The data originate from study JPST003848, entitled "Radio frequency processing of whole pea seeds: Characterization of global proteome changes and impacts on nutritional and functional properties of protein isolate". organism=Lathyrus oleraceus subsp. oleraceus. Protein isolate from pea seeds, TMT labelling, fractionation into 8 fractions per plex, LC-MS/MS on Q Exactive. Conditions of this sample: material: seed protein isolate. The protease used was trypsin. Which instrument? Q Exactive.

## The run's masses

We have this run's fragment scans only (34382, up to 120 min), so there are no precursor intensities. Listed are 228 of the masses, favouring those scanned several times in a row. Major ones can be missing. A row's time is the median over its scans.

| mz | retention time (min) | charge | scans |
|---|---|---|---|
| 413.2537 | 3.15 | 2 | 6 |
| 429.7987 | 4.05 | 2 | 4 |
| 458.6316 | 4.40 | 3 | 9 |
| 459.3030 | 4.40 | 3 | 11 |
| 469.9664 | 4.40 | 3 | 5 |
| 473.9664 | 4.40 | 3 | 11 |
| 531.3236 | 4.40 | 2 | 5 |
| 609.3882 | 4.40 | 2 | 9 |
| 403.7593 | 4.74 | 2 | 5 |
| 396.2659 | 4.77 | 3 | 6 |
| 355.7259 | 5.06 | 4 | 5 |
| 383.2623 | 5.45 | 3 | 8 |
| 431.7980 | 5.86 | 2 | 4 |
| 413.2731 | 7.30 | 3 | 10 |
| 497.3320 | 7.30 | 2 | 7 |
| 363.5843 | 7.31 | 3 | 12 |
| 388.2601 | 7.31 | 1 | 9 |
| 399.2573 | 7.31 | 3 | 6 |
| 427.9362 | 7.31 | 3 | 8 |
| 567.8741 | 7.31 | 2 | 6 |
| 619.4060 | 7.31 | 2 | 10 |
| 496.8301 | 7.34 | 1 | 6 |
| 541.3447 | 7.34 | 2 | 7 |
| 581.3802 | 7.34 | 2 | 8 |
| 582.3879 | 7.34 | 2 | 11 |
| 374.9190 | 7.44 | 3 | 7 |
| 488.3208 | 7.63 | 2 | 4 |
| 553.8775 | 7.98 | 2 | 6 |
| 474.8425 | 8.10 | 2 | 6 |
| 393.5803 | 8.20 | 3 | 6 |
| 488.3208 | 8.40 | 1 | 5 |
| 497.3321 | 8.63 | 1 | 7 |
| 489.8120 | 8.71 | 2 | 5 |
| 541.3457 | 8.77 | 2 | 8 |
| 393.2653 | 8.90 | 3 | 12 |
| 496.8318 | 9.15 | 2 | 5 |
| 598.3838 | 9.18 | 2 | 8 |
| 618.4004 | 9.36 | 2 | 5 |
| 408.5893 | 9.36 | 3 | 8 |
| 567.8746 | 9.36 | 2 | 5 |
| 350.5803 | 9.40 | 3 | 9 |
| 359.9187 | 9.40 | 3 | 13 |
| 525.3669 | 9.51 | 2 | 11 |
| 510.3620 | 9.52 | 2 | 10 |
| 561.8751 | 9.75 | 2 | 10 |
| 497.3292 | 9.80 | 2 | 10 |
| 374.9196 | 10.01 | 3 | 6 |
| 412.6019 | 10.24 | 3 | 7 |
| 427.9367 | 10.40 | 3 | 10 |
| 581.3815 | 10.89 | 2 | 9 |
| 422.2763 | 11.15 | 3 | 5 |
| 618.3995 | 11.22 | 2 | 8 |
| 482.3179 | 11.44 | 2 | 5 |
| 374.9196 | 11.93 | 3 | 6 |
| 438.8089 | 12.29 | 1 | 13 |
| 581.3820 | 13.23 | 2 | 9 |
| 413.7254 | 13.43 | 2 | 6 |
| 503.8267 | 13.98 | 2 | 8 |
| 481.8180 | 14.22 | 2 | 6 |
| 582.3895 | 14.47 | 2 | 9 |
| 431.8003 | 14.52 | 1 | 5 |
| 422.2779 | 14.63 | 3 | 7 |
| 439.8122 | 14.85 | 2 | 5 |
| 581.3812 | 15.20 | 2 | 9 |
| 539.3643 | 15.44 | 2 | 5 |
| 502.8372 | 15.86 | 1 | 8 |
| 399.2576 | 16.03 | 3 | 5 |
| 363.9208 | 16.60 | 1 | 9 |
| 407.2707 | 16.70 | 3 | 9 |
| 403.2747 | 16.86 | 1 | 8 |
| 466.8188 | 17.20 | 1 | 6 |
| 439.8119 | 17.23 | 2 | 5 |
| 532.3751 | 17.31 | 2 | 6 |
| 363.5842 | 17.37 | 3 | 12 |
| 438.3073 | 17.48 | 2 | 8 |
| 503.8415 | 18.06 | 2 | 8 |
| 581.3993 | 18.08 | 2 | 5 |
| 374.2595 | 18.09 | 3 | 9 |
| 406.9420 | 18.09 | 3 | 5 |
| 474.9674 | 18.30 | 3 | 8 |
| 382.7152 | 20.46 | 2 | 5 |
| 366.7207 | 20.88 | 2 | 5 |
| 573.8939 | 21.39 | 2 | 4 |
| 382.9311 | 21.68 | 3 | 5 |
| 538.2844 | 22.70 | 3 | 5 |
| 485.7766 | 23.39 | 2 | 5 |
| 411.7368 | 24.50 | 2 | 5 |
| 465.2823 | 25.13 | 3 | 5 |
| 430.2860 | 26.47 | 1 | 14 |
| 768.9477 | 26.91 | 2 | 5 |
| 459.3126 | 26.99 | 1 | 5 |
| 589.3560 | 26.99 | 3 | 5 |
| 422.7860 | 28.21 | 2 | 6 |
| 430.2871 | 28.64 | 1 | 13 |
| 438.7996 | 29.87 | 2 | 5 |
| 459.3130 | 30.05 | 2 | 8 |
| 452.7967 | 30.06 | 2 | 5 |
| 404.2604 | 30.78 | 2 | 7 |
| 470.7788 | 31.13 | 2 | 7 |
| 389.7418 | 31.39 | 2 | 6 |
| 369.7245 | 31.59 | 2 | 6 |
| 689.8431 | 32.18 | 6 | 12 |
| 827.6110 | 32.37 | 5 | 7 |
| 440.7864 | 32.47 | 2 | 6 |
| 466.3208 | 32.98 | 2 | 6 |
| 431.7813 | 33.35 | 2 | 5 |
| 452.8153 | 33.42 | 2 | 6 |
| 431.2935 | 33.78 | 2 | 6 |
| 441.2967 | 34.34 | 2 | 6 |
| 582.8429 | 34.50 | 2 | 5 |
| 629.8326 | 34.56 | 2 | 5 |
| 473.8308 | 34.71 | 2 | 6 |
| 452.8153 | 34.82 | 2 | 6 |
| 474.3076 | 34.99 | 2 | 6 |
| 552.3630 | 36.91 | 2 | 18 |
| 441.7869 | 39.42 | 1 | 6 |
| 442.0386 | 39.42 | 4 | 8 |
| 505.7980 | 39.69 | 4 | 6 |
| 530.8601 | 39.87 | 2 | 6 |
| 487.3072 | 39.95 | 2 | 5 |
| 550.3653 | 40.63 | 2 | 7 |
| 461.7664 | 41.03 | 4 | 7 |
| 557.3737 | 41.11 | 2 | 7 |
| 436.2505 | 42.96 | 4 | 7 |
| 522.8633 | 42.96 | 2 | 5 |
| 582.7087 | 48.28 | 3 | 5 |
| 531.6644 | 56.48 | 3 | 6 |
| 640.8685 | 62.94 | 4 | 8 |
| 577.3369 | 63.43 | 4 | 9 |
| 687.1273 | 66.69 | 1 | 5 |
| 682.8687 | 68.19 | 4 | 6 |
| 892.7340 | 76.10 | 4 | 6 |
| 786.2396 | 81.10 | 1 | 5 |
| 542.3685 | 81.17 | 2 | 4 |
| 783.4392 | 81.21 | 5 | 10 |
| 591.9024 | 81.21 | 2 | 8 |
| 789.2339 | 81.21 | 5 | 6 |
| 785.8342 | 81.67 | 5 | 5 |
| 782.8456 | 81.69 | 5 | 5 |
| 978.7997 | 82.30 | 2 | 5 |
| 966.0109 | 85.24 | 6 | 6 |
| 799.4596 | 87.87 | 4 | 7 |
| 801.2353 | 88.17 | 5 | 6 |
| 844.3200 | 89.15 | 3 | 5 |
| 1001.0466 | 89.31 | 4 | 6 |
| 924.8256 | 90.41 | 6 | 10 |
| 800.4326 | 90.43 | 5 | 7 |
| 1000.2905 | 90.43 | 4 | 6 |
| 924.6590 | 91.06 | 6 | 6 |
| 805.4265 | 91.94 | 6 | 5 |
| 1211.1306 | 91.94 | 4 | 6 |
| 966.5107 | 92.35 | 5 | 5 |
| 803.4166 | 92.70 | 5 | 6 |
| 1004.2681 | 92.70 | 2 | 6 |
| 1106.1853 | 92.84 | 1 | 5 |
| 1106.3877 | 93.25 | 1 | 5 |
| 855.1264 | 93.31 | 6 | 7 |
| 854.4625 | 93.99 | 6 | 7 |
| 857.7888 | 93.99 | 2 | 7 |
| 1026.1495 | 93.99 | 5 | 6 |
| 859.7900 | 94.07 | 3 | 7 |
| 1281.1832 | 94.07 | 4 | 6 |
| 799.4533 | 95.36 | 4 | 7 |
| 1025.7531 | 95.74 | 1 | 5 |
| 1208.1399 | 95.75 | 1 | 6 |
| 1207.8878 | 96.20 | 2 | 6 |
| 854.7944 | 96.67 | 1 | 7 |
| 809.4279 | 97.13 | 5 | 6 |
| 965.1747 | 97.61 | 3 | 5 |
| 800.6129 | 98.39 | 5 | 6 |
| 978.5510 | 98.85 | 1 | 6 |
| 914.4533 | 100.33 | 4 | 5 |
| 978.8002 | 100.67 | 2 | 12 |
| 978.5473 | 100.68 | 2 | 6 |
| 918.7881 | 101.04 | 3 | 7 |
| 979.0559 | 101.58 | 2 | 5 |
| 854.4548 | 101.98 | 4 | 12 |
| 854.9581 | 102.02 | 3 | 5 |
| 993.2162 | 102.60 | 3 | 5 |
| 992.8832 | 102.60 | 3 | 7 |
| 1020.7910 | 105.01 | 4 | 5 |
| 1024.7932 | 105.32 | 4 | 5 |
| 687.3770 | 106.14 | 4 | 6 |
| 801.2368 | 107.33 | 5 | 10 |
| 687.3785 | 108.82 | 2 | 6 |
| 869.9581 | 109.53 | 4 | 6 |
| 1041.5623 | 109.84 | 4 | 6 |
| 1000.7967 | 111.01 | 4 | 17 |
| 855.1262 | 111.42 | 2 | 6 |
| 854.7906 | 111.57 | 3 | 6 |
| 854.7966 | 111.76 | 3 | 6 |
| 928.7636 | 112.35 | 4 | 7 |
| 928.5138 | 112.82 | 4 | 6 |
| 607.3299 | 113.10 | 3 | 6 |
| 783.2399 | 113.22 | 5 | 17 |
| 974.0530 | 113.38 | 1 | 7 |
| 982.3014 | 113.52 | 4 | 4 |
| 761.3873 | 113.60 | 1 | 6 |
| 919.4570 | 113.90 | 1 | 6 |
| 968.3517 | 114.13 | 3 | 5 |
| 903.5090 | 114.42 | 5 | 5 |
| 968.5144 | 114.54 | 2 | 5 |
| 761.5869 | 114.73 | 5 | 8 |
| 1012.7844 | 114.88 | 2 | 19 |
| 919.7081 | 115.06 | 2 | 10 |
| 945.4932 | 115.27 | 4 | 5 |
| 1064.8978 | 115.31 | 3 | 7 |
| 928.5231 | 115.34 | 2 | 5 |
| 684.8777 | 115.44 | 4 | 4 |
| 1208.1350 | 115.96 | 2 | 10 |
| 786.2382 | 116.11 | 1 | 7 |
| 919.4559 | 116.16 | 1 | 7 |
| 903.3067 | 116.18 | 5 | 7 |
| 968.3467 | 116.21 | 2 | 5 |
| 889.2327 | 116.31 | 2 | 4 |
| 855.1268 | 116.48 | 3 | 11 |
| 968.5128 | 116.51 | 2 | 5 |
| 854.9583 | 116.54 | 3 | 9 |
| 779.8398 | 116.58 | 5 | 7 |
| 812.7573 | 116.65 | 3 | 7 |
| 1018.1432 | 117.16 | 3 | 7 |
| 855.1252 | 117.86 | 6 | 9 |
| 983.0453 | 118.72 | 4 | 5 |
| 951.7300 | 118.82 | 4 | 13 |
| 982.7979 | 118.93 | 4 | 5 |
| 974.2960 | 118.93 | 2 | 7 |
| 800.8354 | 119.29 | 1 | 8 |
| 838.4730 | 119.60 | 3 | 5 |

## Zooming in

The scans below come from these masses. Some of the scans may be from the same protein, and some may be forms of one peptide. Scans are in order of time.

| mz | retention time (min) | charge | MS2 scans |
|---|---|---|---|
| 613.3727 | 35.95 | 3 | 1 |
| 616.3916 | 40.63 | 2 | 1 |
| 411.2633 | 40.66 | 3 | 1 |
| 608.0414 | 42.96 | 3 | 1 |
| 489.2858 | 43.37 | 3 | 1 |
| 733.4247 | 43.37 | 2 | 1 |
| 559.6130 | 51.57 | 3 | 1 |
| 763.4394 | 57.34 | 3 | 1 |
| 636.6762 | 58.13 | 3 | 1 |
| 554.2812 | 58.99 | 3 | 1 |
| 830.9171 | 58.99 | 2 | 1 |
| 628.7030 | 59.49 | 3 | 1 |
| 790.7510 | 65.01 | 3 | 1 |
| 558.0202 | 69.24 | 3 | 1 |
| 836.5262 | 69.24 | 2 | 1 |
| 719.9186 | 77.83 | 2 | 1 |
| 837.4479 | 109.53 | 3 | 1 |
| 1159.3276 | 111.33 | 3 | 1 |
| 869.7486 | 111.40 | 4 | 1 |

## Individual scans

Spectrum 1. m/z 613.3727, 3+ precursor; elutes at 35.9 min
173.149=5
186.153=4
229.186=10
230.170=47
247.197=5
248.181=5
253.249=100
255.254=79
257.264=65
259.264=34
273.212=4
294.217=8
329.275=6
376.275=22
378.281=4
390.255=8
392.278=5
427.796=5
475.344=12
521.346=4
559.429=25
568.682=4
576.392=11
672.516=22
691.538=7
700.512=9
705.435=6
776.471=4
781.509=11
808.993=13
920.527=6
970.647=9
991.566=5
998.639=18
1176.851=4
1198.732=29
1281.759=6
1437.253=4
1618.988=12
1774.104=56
Top hit: [TMT6plex]-K[TMT6plex]LM[Oxidation]AGSAETVK[TMT6plex]
Certainty: near certain
Marked peaks: 376.275 -> y1, 475.344 -> y2, 576.392 -> y3, 705.435 -> y4, 776.471 -> y5, 920.527 -> y7, 991.566 -> y8, 294.217 -> b1^2, 700.512 -> b2, 998.639 -> b6-CH4SO, 559.429 -> a1, 672.516 -> a2, 230.170 -> intact tag

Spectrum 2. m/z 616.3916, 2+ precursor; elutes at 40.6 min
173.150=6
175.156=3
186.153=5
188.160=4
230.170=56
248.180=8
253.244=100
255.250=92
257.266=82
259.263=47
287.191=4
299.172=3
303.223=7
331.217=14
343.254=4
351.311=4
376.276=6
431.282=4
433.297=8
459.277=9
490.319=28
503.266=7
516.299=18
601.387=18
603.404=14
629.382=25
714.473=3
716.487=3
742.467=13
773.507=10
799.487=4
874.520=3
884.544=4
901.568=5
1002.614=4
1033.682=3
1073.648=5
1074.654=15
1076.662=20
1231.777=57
Top hit: [TMT6plex]-TQGLIGGK[TMT6plex]
Certainty: near certain
Marked peaks: 376.276 -> y1, 433.297 -> y2, 490.319 -> y3, 603.404 -> y4, 716.487 -> y5, 773.507 -> y6, 901.568 -> y7, 331.217 -> b1, 459.277 -> b2, 516.299 -> b3, 629.382 -> b4, 742.467 -> b5, 799.487 -> b6, 884.544 -> y7-NH3, 303.223 -> a1, 431.282 -> a2, 601.387 -> a4, 714.473 -> a5, 1231.777 -> p, 299.172 -> internal-QGL, 230.170 -> intact tag

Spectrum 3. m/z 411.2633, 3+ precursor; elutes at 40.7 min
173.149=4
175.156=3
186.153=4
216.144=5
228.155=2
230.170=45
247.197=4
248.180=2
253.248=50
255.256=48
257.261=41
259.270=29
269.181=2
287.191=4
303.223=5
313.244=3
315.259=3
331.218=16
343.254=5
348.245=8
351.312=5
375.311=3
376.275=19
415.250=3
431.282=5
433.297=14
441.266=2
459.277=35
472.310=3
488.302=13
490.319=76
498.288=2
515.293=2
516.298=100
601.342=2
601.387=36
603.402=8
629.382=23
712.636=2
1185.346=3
Same neutral mass as scan 2, in a different charge state and at about the same time. Shared peaks include that scan's b1, b2, b3, b4, y1, y2, y3 and y4.
Top hit: [TMT6plex]-TQGLIGGK[TMT6plex]
Certainty: near certain
Marked peaks: 376.275 -> y1, 433.297 -> y2, 490.319 -> y3, 603.402 -> y4, 331.218 -> b1, 459.277 -> b2, 516.298 -> b3, 629.382 -> b4, 472.310 -> y3-H2O, 441.266 -> b2-H2O, 498.288 -> b3-H2O, 303.223 -> a1, 431.282 -> a2, 488.302 -> a3, 601.387 -> a4, 230.170 -> intact tag

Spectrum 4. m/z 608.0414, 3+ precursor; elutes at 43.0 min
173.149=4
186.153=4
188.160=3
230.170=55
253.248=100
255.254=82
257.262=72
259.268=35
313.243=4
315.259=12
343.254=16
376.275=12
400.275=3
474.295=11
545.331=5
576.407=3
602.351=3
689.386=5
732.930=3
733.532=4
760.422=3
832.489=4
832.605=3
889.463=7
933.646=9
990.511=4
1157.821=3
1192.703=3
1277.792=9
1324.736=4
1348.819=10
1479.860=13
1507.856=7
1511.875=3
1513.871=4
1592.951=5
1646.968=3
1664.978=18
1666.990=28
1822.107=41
Top hit: [TMT6plex]-LMAGSAETVK[TMT6plex]K[TMT6plex]
Certainty: near certain
Marked peaks: 376.275 -> y1, 733.532 -> y2, 832.605 -> y3, 933.646 -> y4, 1277.792 -> y8, 1348.819 -> y9, 1479.860 -> y10, 343.254 -> b1, 474.295 -> b2, 545.331 -> b3, 602.351 -> b4, 689.386 -> b5, 760.422 -> b6, 889.463 -> b7, 990.511 -> b8, 315.259 -> a1, 1822.107 -> p, 230.170 -> intact tag

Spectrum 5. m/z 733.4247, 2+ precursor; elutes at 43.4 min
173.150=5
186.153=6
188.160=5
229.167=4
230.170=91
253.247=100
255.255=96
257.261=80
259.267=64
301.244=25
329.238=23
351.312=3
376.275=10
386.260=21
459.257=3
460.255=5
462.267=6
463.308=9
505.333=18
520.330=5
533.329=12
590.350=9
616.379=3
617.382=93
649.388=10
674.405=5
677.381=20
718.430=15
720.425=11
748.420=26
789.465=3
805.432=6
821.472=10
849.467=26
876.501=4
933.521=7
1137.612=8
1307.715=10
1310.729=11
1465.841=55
Top hit: [TMT6plex]-VGFGSATPGSK[TMT6plex]
Certainty: near certain
Marked peaks: 376.275 -> y1, 463.308 -> y2, 520.330 -> y3, 617.382 -> y4, 718.430 -> y5, 789.465 -> y6, 876.501 -> y7, 933.521 -> y8, 1137.612 -> y10, 329.238 -> b1, 386.260 -> b2, 533.329 -> b3, 590.350 -> b4, 677.381 -> b5, 748.420 -> b6, 849.467 -> b7, 301.244 -> a1, 505.333 -> a3, 649.388 -> a5, 720.425 -> a6, 821.472 -> a7, 1465.841 -> p, 230.170 -> intact tag

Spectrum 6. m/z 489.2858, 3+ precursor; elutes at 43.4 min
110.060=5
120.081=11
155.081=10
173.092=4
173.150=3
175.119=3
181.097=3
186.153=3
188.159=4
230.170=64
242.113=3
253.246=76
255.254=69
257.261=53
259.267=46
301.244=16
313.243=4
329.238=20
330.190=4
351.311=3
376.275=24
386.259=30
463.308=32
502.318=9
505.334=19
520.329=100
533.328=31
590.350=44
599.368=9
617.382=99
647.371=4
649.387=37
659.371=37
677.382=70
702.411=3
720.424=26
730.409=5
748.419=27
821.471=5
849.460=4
The same neutral mass as scan 5, in a different charge state and at about the same time. Recurring here: scan 5's b4, b5, b6, b7, y1, y2, y3 and y4.
Top hit: [TMT6plex]-VGFGSATPGSK[TMT6plex]
Certainty: near certain
Marked peaks: 376.275 -> y1, 463.308 -> y2, 520.329 -> y3, 617.382 -> y4, 329.238 -> b1, 386.259 -> b2, 533.328 -> b3, 590.350 -> b4, 677.382 -> b5, 748.419 -> b6, 849.460 -> b7, 502.318 -> y3-H2O, 599.368 -> y4-H2O, 659.371 -> b5-H2O, 730.409 -> b6-H2O, 301.244 -> a1, 505.334 -> a3, 649.387 -> a5, 720.424 -> a6, 821.471 -> a7, 155.081 -> internal-PG, 173.092 -> internal-AT, 242.113 -> internal-PGS, 120.081 -> imm(F), 230.170 -> intact tag

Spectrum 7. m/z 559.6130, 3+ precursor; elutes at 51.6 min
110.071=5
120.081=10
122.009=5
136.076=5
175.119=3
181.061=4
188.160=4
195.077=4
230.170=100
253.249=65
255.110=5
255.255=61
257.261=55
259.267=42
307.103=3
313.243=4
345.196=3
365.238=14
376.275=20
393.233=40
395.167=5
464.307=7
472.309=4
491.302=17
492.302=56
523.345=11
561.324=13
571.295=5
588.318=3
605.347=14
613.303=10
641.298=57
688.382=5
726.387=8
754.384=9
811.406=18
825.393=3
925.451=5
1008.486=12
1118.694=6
Top hit: [+229.1629]-YVC[+45.9877]LGNM[+15.9949]NK[+229.1629]D
Certainty: very likely
Marked peaks: 491.302 -> y2, 605.347 -> y3, 393.233 -> b1, 492.302 -> b2, 641.298 -> b3, 754.384 -> b4, 811.406 -> b5, 925.451 -> b6, 588.318 -> y3-NH3, 688.382 -> y4-CH4SO, 1008.486 -> b7-CH4SO, 365.238 -> a1, 464.307 -> a2, 613.303 -> a3, 726.387 -> a4, 136.076 -> imm(Y), 230.170 -> intact tag

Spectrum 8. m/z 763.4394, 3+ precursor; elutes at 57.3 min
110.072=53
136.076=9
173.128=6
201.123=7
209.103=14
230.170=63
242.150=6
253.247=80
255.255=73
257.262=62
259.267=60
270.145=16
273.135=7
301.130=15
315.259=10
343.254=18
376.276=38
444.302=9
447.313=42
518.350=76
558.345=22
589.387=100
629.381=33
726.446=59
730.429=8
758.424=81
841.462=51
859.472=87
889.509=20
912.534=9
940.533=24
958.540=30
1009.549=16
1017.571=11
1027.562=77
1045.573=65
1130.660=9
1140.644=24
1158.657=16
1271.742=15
Top hit: [TMT6plex]-LTNAETVSLLQYHAAAK[TMT6plex]
Certainty: near certain
Marked peaks: 376.276 -> y1, 447.313 -> y2, 518.350 -> y3, 589.387 -> y4, 726.446 -> y5, 889.509 -> y6, 1017.571 -> y7, 1130.660 -> y8, 343.254 -> b1, 444.302 -> b2, 558.345 -> b3, 629.381 -> b4, 758.424 -> b5, 859.472 -> b6, 958.540 -> b7, 1045.573 -> b8, 1158.657 -> b9, 1271.742 -> b10, 841.462 -> b6-H2O, 940.533 -> b7-H2O, 1027.562 -> b8-H2O, 1140.644 -> b9-H2O, 315.259 -> a1, 730.429 -> a5, 173.128 -> internal-TV-CO, 201.123 -> internal-TV, 209.103 -> internal-HA, 242.150 -> internal-LQ, 273.135 -> internal-YH-CO, 301.130 -> internal-YH, 110.072 -> imm(H), 136.076 -> imm(Y), 230.170 -> intact tag

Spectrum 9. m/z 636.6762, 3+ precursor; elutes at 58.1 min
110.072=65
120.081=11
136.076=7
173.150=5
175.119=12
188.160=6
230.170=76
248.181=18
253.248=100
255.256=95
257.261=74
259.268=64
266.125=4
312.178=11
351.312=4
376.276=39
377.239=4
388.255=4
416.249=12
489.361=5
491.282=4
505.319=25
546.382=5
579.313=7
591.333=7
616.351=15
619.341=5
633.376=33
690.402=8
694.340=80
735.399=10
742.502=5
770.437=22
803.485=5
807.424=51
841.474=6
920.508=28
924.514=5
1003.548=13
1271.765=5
Top hit: [TMT6plex]-WYDLLM[Oxidation]AHQEK[TMT6plex]
Certainty: near certain
Marked peaks: 376.276 -> y1, 505.319 -> y2, 633.376 -> y3, 770.437 -> y4, 841.474 -> y5, 416.249 -> b1, 579.313 -> b2, 694.340 -> b3, 807.424 -> b4, 920.508 -> b5, 616.351 -> y3-NH3, 924.514 -> y6-CH4SO, 1003.548 -> b6-CH4SO, 388.255 -> a1, 266.125 -> internal-HQ, 110.072 -> imm(H), 136.076 -> imm(Y), 230.170 -> intact tag

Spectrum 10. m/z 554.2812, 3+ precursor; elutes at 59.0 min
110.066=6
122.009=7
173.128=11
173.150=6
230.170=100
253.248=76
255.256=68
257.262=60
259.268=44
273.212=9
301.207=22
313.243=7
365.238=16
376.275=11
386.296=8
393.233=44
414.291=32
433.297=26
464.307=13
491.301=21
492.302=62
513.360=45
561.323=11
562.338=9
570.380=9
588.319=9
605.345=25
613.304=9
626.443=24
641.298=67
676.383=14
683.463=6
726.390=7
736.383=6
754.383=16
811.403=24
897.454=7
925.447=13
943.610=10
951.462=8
Compared with scan 7, this peptide measures about 16.00 Da lighter. Shared peaks include that scan's b1, b2, b3, b4, b5, b6, y2 and y3.
Top hit: [+229.1629]-YVC[+45.9877]LGNMNK[+229.1629]D
Certainty: very likely
Marked peaks: 491.301 -> y2, 605.345 -> y3, 736.383 -> y4, 393.233 -> b1, 492.302 -> b2, 641.298 -> b3, 754.383 -> b4, 811.403 -> b5, 925.447 -> b6, 588.319 -> y3-NH3, 365.238 -> a1, 464.307 -> a2, 613.304 -> a3, 726.390 -> a4, 897.454 -> a6, 230.170 -> intact tag

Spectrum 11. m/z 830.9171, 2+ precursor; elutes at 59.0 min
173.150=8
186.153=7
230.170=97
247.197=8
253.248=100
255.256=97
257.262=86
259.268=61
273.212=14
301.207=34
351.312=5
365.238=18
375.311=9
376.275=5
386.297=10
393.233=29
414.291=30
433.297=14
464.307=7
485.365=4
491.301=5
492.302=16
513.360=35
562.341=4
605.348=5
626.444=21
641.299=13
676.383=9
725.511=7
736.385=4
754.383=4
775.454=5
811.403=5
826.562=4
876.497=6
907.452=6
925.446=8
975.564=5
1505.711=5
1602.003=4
Same neutral mass as scan 10, at another charge and at about the same time. The peaks in common include scan 10's b2, b3, b4, b5, b6, y2, y3 and y4.
Top hit: [+229.1629]-YVC[+45.9877]LGNMNK[+229.1629]D
Certainty: very likely
Marked peaks: 491.301 -> y2, 605.348 -> y3, 736.385 -> y4, 907.452 -> y6, 393.233 -> b1, 492.302 -> b2, 641.299 -> b3, 754.383 -> b4, 811.403 -> b5, 925.446 -> b6, 365.238 -> a1, 464.307 -> a2, 230.170 -> intact tag

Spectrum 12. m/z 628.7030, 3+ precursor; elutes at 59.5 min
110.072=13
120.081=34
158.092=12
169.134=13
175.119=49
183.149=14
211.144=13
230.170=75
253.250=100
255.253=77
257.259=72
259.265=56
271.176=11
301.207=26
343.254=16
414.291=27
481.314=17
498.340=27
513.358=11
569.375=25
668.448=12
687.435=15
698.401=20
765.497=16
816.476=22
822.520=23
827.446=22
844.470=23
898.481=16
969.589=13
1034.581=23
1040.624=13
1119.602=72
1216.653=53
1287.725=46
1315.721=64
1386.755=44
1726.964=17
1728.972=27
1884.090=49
Top hit: [TMT6plex]-ISREEAFGPVAPLLR
Certainty: near certain
Marked peaks: 175.119 -> y1, 498.340 -> y4, 569.375 -> y5, 668.448 -> y6, 765.497 -> y7, 822.520 -> y8, 969.589 -> y9, 1040.624 -> y10, 343.254 -> b1, 844.470 -> b5, 1119.602 -> b8, 1216.653 -> b9, 1315.721 -> b10, 1386.755 -> b11, 158.092 -> y1-NH3, 271.176 -> y2-NH3, 481.314 -> y4-NH3, 698.401 -> b4-NH3, 827.446 -> b5-NH3, 898.481 -> b6-NH3, 816.476 -> a5, 1287.725 -> a10, 1884.090 -> p, 183.149 -> internal-PL-CO, 211.144 -> internal-PL, 120.081 -> imm(F), 230.170 -> intact tag

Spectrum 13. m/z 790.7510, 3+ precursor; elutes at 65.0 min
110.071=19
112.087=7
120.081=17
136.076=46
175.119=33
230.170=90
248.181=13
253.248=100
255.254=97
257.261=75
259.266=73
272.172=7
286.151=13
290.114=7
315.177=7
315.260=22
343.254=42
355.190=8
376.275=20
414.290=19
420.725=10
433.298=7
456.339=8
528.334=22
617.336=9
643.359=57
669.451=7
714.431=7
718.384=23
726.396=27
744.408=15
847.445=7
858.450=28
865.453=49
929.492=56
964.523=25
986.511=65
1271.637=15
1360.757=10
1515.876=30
Top hit: [TMT6plex]-IANDTNAGLGSYVFTNSIQR
Certainty: near certain
Marked peaks: 175.119 -> y1, 617.336 -> y5, 718.384 -> y6, 865.453 -> y7, 964.523 -> y8, 1271.637 -> y11, 343.254 -> b1, 414.290 -> b2, 528.334 -> b3, 643.359 -> b4, 744.408 -> b5, 858.450 -> b6, 929.492 -> b7, 986.511 -> b8, 286.151 -> y2-NH3, 847.445 -> y7-H2O, 726.396 -> b5-H2O, 315.260 -> a1, 112.087 -> imm(R-NH3), 120.081 -> imm(F), 136.076 -> imm(Y), 230.170 -> intact tag

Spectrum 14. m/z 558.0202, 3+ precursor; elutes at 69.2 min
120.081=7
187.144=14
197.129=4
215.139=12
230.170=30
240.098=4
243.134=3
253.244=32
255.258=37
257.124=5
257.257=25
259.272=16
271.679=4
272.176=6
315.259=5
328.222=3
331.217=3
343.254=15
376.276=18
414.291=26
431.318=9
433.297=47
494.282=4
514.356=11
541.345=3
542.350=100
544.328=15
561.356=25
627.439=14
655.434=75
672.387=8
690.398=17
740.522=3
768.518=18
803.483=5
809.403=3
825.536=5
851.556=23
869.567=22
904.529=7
Top hit: [TMT6plex]-LAQLITLEQGK[TMT6plex]
Certainty: near certain
Marked peaks: 376.276 -> y1, 433.297 -> y2, 561.356 -> y3, 690.398 -> y4, 803.483 -> y5, 904.529 -> y6, 343.254 -> b1, 414.291 -> b2, 542.350 -> b3, 655.434 -> b4, 768.518 -> b5, 869.567 -> b6, 544.328 -> y3-NH3, 672.387 -> y4-H2O, 851.556 -> b6-H2O, 315.259 -> a1, 514.356 -> a3, 627.439 -> a4, 740.522 -> a5, 187.144 -> internal-IT-CO, 197.129 -> internal-IT-H2O, 215.139 -> internal-IT, 243.134 -> internal-LE, 328.222 -> internal-LIT, 230.170 -> intact tag

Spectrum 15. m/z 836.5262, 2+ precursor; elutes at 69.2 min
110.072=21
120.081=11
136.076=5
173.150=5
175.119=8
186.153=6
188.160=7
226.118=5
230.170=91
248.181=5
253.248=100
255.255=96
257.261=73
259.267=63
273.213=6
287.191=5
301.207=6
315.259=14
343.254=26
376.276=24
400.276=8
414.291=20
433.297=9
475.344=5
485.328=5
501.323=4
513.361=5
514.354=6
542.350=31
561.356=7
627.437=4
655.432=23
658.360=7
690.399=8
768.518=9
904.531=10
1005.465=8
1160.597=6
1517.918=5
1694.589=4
The same neutral mass as scan 14, at another charge and at about the same time. The peaks in common include scan 14's b3, b4, b5, y1, y2, y3, y4 and y6.
Top hit: [TMT6plex]-LAQLITLEQGK[TMT6plex]
Certainty: near certain
Marked peaks: 376.276 -> y1, 433.297 -> y2, 561.356 -> y3, 690.399 -> y4, 904.531 -> y6, 343.254 -> b1, 414.291 -> b2, 542.350 -> b3, 655.432 -> b4, 768.518 -> b5, 315.259 -> a1, 514.354 -> a3, 627.437 -> a4, 230.170 -> intact tag

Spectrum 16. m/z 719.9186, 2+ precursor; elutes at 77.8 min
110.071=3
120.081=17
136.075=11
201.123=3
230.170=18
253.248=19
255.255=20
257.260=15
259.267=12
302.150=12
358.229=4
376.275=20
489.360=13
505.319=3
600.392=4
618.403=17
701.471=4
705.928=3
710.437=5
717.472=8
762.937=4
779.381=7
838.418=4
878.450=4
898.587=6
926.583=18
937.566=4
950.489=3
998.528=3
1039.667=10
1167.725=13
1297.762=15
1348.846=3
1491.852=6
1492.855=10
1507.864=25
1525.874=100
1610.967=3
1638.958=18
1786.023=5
Top hit: [TMT6plex]-QPVGVVGAISPW
Certainty: toss-up
Marked peaks: 302.150 -> y2, 358.229 -> b1, 710.437 -> b5, 937.566 -> b8, 230.170 -> intact tag

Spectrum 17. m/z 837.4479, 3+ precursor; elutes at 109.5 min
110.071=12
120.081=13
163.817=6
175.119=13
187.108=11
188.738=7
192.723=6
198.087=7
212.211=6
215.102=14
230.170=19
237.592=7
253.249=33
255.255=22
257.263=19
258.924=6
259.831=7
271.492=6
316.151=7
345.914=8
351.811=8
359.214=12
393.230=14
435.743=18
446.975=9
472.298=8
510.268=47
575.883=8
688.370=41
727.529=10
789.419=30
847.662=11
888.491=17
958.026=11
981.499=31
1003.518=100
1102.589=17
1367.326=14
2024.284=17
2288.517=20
Top hit: [TMT6plex]-ELTDTVDVVNTISAVVDSFTR
Certainty: near certain
Marked peaks: 175.119 -> y1, 510.268 -> y4, 981.499 -> y9, 359.214 -> b1, 472.298 -> b2, 688.370 -> b4, 789.419 -> b5, 888.491 -> b6, 1003.518 -> b7, 1102.589 -> b8, 187.108 -> internal-VD-CO, 215.102 -> internal-VD, 316.151 -> internal-DTV, 120.081 -> imm(F), 230.170 -> intact tag

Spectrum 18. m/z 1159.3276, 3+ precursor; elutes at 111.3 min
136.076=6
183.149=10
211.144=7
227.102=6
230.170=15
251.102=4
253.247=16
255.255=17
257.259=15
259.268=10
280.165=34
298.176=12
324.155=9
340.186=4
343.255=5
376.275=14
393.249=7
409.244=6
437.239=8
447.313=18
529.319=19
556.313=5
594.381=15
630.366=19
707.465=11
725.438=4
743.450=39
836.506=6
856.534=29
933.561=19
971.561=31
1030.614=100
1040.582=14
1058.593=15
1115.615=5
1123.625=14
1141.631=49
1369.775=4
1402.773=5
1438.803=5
Top hit: [TMT6plex]-IADTILDSTPLSIYSVDSVLLPPELFAK[TMT6plex]
Certainty: near certain
Marked peaks: 376.275 -> y1, 447.313 -> y2, 594.381 -> y3, 707.465 -> y4, 836.506 -> y5, 933.561 -> y6, 1030.614 -> y7, 343.255 -> b1, 529.319 -> b3, 630.366 -> b4, 743.450 -> b5, 856.534 -> b6, 971.561 -> b7, 1058.593 -> b8, 1369.775 -> b11, 725.438 -> b5-H2O, 1040.582 -> b8-H2O, 1141.631 -> b9-H2O, 1438.803 -> b12-H2O, 183.149 -> internal-PL-CO, 211.144 -> internal-PL, 227.102 -> internal-PE, 251.102 -> internal-YS, 280.165 -> internal-PLS-H2O, 298.176 -> internal-PLS, 324.155 -> internal-PPE, 340.186 -> internal-PEL, 437.239 -> internal-LPPE, 136.076 -> imm(Y), 230.170 -> intact tag

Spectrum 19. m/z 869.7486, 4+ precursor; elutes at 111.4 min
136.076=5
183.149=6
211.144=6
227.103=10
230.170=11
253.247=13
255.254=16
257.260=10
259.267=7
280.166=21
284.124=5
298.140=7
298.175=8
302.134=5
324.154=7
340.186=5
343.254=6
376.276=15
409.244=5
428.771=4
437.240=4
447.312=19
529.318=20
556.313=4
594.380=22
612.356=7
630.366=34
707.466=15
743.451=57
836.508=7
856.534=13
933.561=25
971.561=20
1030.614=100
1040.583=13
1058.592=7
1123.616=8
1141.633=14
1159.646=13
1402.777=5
The same neutral mass as scan 18, at another charge and at about the same time. The peaks in common include scan 18's b8, y1, y2, y3, y4, y5, y6 and y7.
Top hit: [TMT6plex]-IADTILDSTPLSIYSVDSVLLPPELFAK[TMT6plex]
Certainty: near certain
Marked peaks: 376.276 -> y1, 447.312 -> y2, 594.380 -> y3, 707.466 -> y4, 836.508 -> y5, 933.561 -> y6, 1030.614 -> y7, 343.254 -> b1, 529.318 -> b3, 630.366 -> b4, 743.451 -> b5, 856.534 -> b6, 971.561 -> b7, 1058.592 -> b8, 1159.646 -> b9, 612.356 -> b4-H2O, 1040.583 -> b8-H2O, 1141.633 -> b9-H2O, 183.149 -> internal-PL-CO, 211.144 -> internal-PL, 227.103 -> internal-PE, 280.166 -> internal-PLS-H2O, 284.124 -> internal-SVD-H2O, 298.175 -> internal-PLS, 302.134 -> internal-SVD, 324.154 -> internal-PPE, 340.186 -> internal-PEL, 437.240 -> internal-LPPE, 136.076 -> imm(Y), 230.170 -> intact tag

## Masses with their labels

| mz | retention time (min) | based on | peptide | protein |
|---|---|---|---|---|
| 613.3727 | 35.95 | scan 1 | [TMT6plex]-K[TMT6plex]LM[Oxidation]AGSAETVK[TMT6plex] | Succinate-semialdehyde dehydrogenase (A0A9D4YJN2) |
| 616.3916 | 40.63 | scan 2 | [TMT6plex]-TQGLIGGK[TMT6plex] | Succinate-semialdehyde dehydrogenase (A0A9D4YJN2) |
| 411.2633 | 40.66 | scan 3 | [TMT6plex]-TQGLIGGK[TMT6plex] | Succinate-semialdehyde dehydrogenase (A0A9D4YJN2) |
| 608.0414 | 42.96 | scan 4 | [TMT6plex]-LMAGSAETVK[TMT6plex]K[TMT6plex] | Succinate-semialdehyde dehydrogenase (A0A9D4YJN2) |
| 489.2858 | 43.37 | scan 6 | [TMT6plex]-VGFGSATPGSK[TMT6plex] | Fasciclin-like arabinogalactan protein 10 (A0A9D4XWT6) |
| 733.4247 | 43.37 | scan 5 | [TMT6plex]-VGFGSATPGSK[TMT6plex] | Fasciclin-like arabinogalactan protein 10 (A0A9D4XWT6) |
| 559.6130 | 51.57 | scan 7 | [+229.1629]-YVC[+45.9877]LGNM[+15.9949]NK[+229.1629]D | Succinate-semialdehyde dehydrogenase (A0A9D4YJN2) |
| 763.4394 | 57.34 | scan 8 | [TMT6plex]-LTNAETVSLLQYHAAAK[TMT6plex] | Fasciclin-like arabinogalactan protein 10 (A0A9D4XWT6) |
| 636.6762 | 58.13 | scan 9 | [TMT6plex]-WYDLLM[Oxidation]AHQEK[TMT6plex] | Succinate-semialdehyde dehydrogenase (A0A9D4YJN2) |
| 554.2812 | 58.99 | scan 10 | [+229.1629]-YVC[+45.9877]LGNMNK[+229.1629]D | Succinate-semialdehyde dehydrogenase (A0A9D4YJN2) |
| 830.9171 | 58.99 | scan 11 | [+229.1629]-YVC[+45.9877]LGNMNK[+229.1629]D | Succinate-semialdehyde dehydrogenase (A0A9D4YJN2) |
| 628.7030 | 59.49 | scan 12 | [TMT6plex]-ISREEAFGPVAPLLR | Succinate-semialdehyde dehydrogenase (A0A9D4YJN2) |
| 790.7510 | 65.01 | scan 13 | [TMT6plex]-IANDTNAGLGSYVFTNSIQR | Succinate-semialdehyde dehydrogenase (A0A9D4YJN2) |
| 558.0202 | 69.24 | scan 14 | [TMT6plex]-LAQLITLEQGK[TMT6plex] | Succinate-semialdehyde dehydrogenase (A0A9D4YJN2) |
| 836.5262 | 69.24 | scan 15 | [TMT6plex]-LAQLITLEQGK[TMT6plex] | Succinate-semialdehyde dehydrogenase (A0A9D4YJN2) |
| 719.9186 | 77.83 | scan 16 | [TMT6plex]-QPVGVVGAISPW (uncertain) | Succinate-semialdehyde dehydrogenase (A0A9D4YJN2), if the peptide is right |
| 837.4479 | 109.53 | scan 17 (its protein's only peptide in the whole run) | [TMT6plex]-ELTDTVDVVNTISAVVDSFTR | Conserved oligomeric Golgi complex subunit 1 (A0A9D5ABJ3) (rests on one peptide) |
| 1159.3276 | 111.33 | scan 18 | [TMT6plex]-IADTILDSTPLSIYSVDSVLLPPELFAK[TMT6plex] | Fasciclin-like arabinogalactan protein 10 (A0A9D4XWT6) |
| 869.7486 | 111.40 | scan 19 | [TMT6plex]-IADTILDSTPLSIYSVDSVLLPPELFAK[TMT6plex] | Fasciclin-like arabinogalactan protein 10 (A0A9D4XWT6) |

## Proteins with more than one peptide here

- Scans 1, 2, 3, 4, 7, 9, 10, 11, 12, 13, 14 and 15: 8 peptides of Succinate-semialdehyde dehydrogenase (KIW84_010327, A0A9D4YJN2). These scans cover residues 100-107, 168-189, 329-340, 471-485, 495-514 and 566-575 of its 575 residues. Scan 16 may belong here too.
- Scans 5, 6, 8, 18 and 19: 3 peptides of Fasciclin-like arabinogalactan protein 10 (KIW84_033783, A0A9D4XWT6). These scans cover residues 135-145, 241-257 and 304-331 of its 424 residues.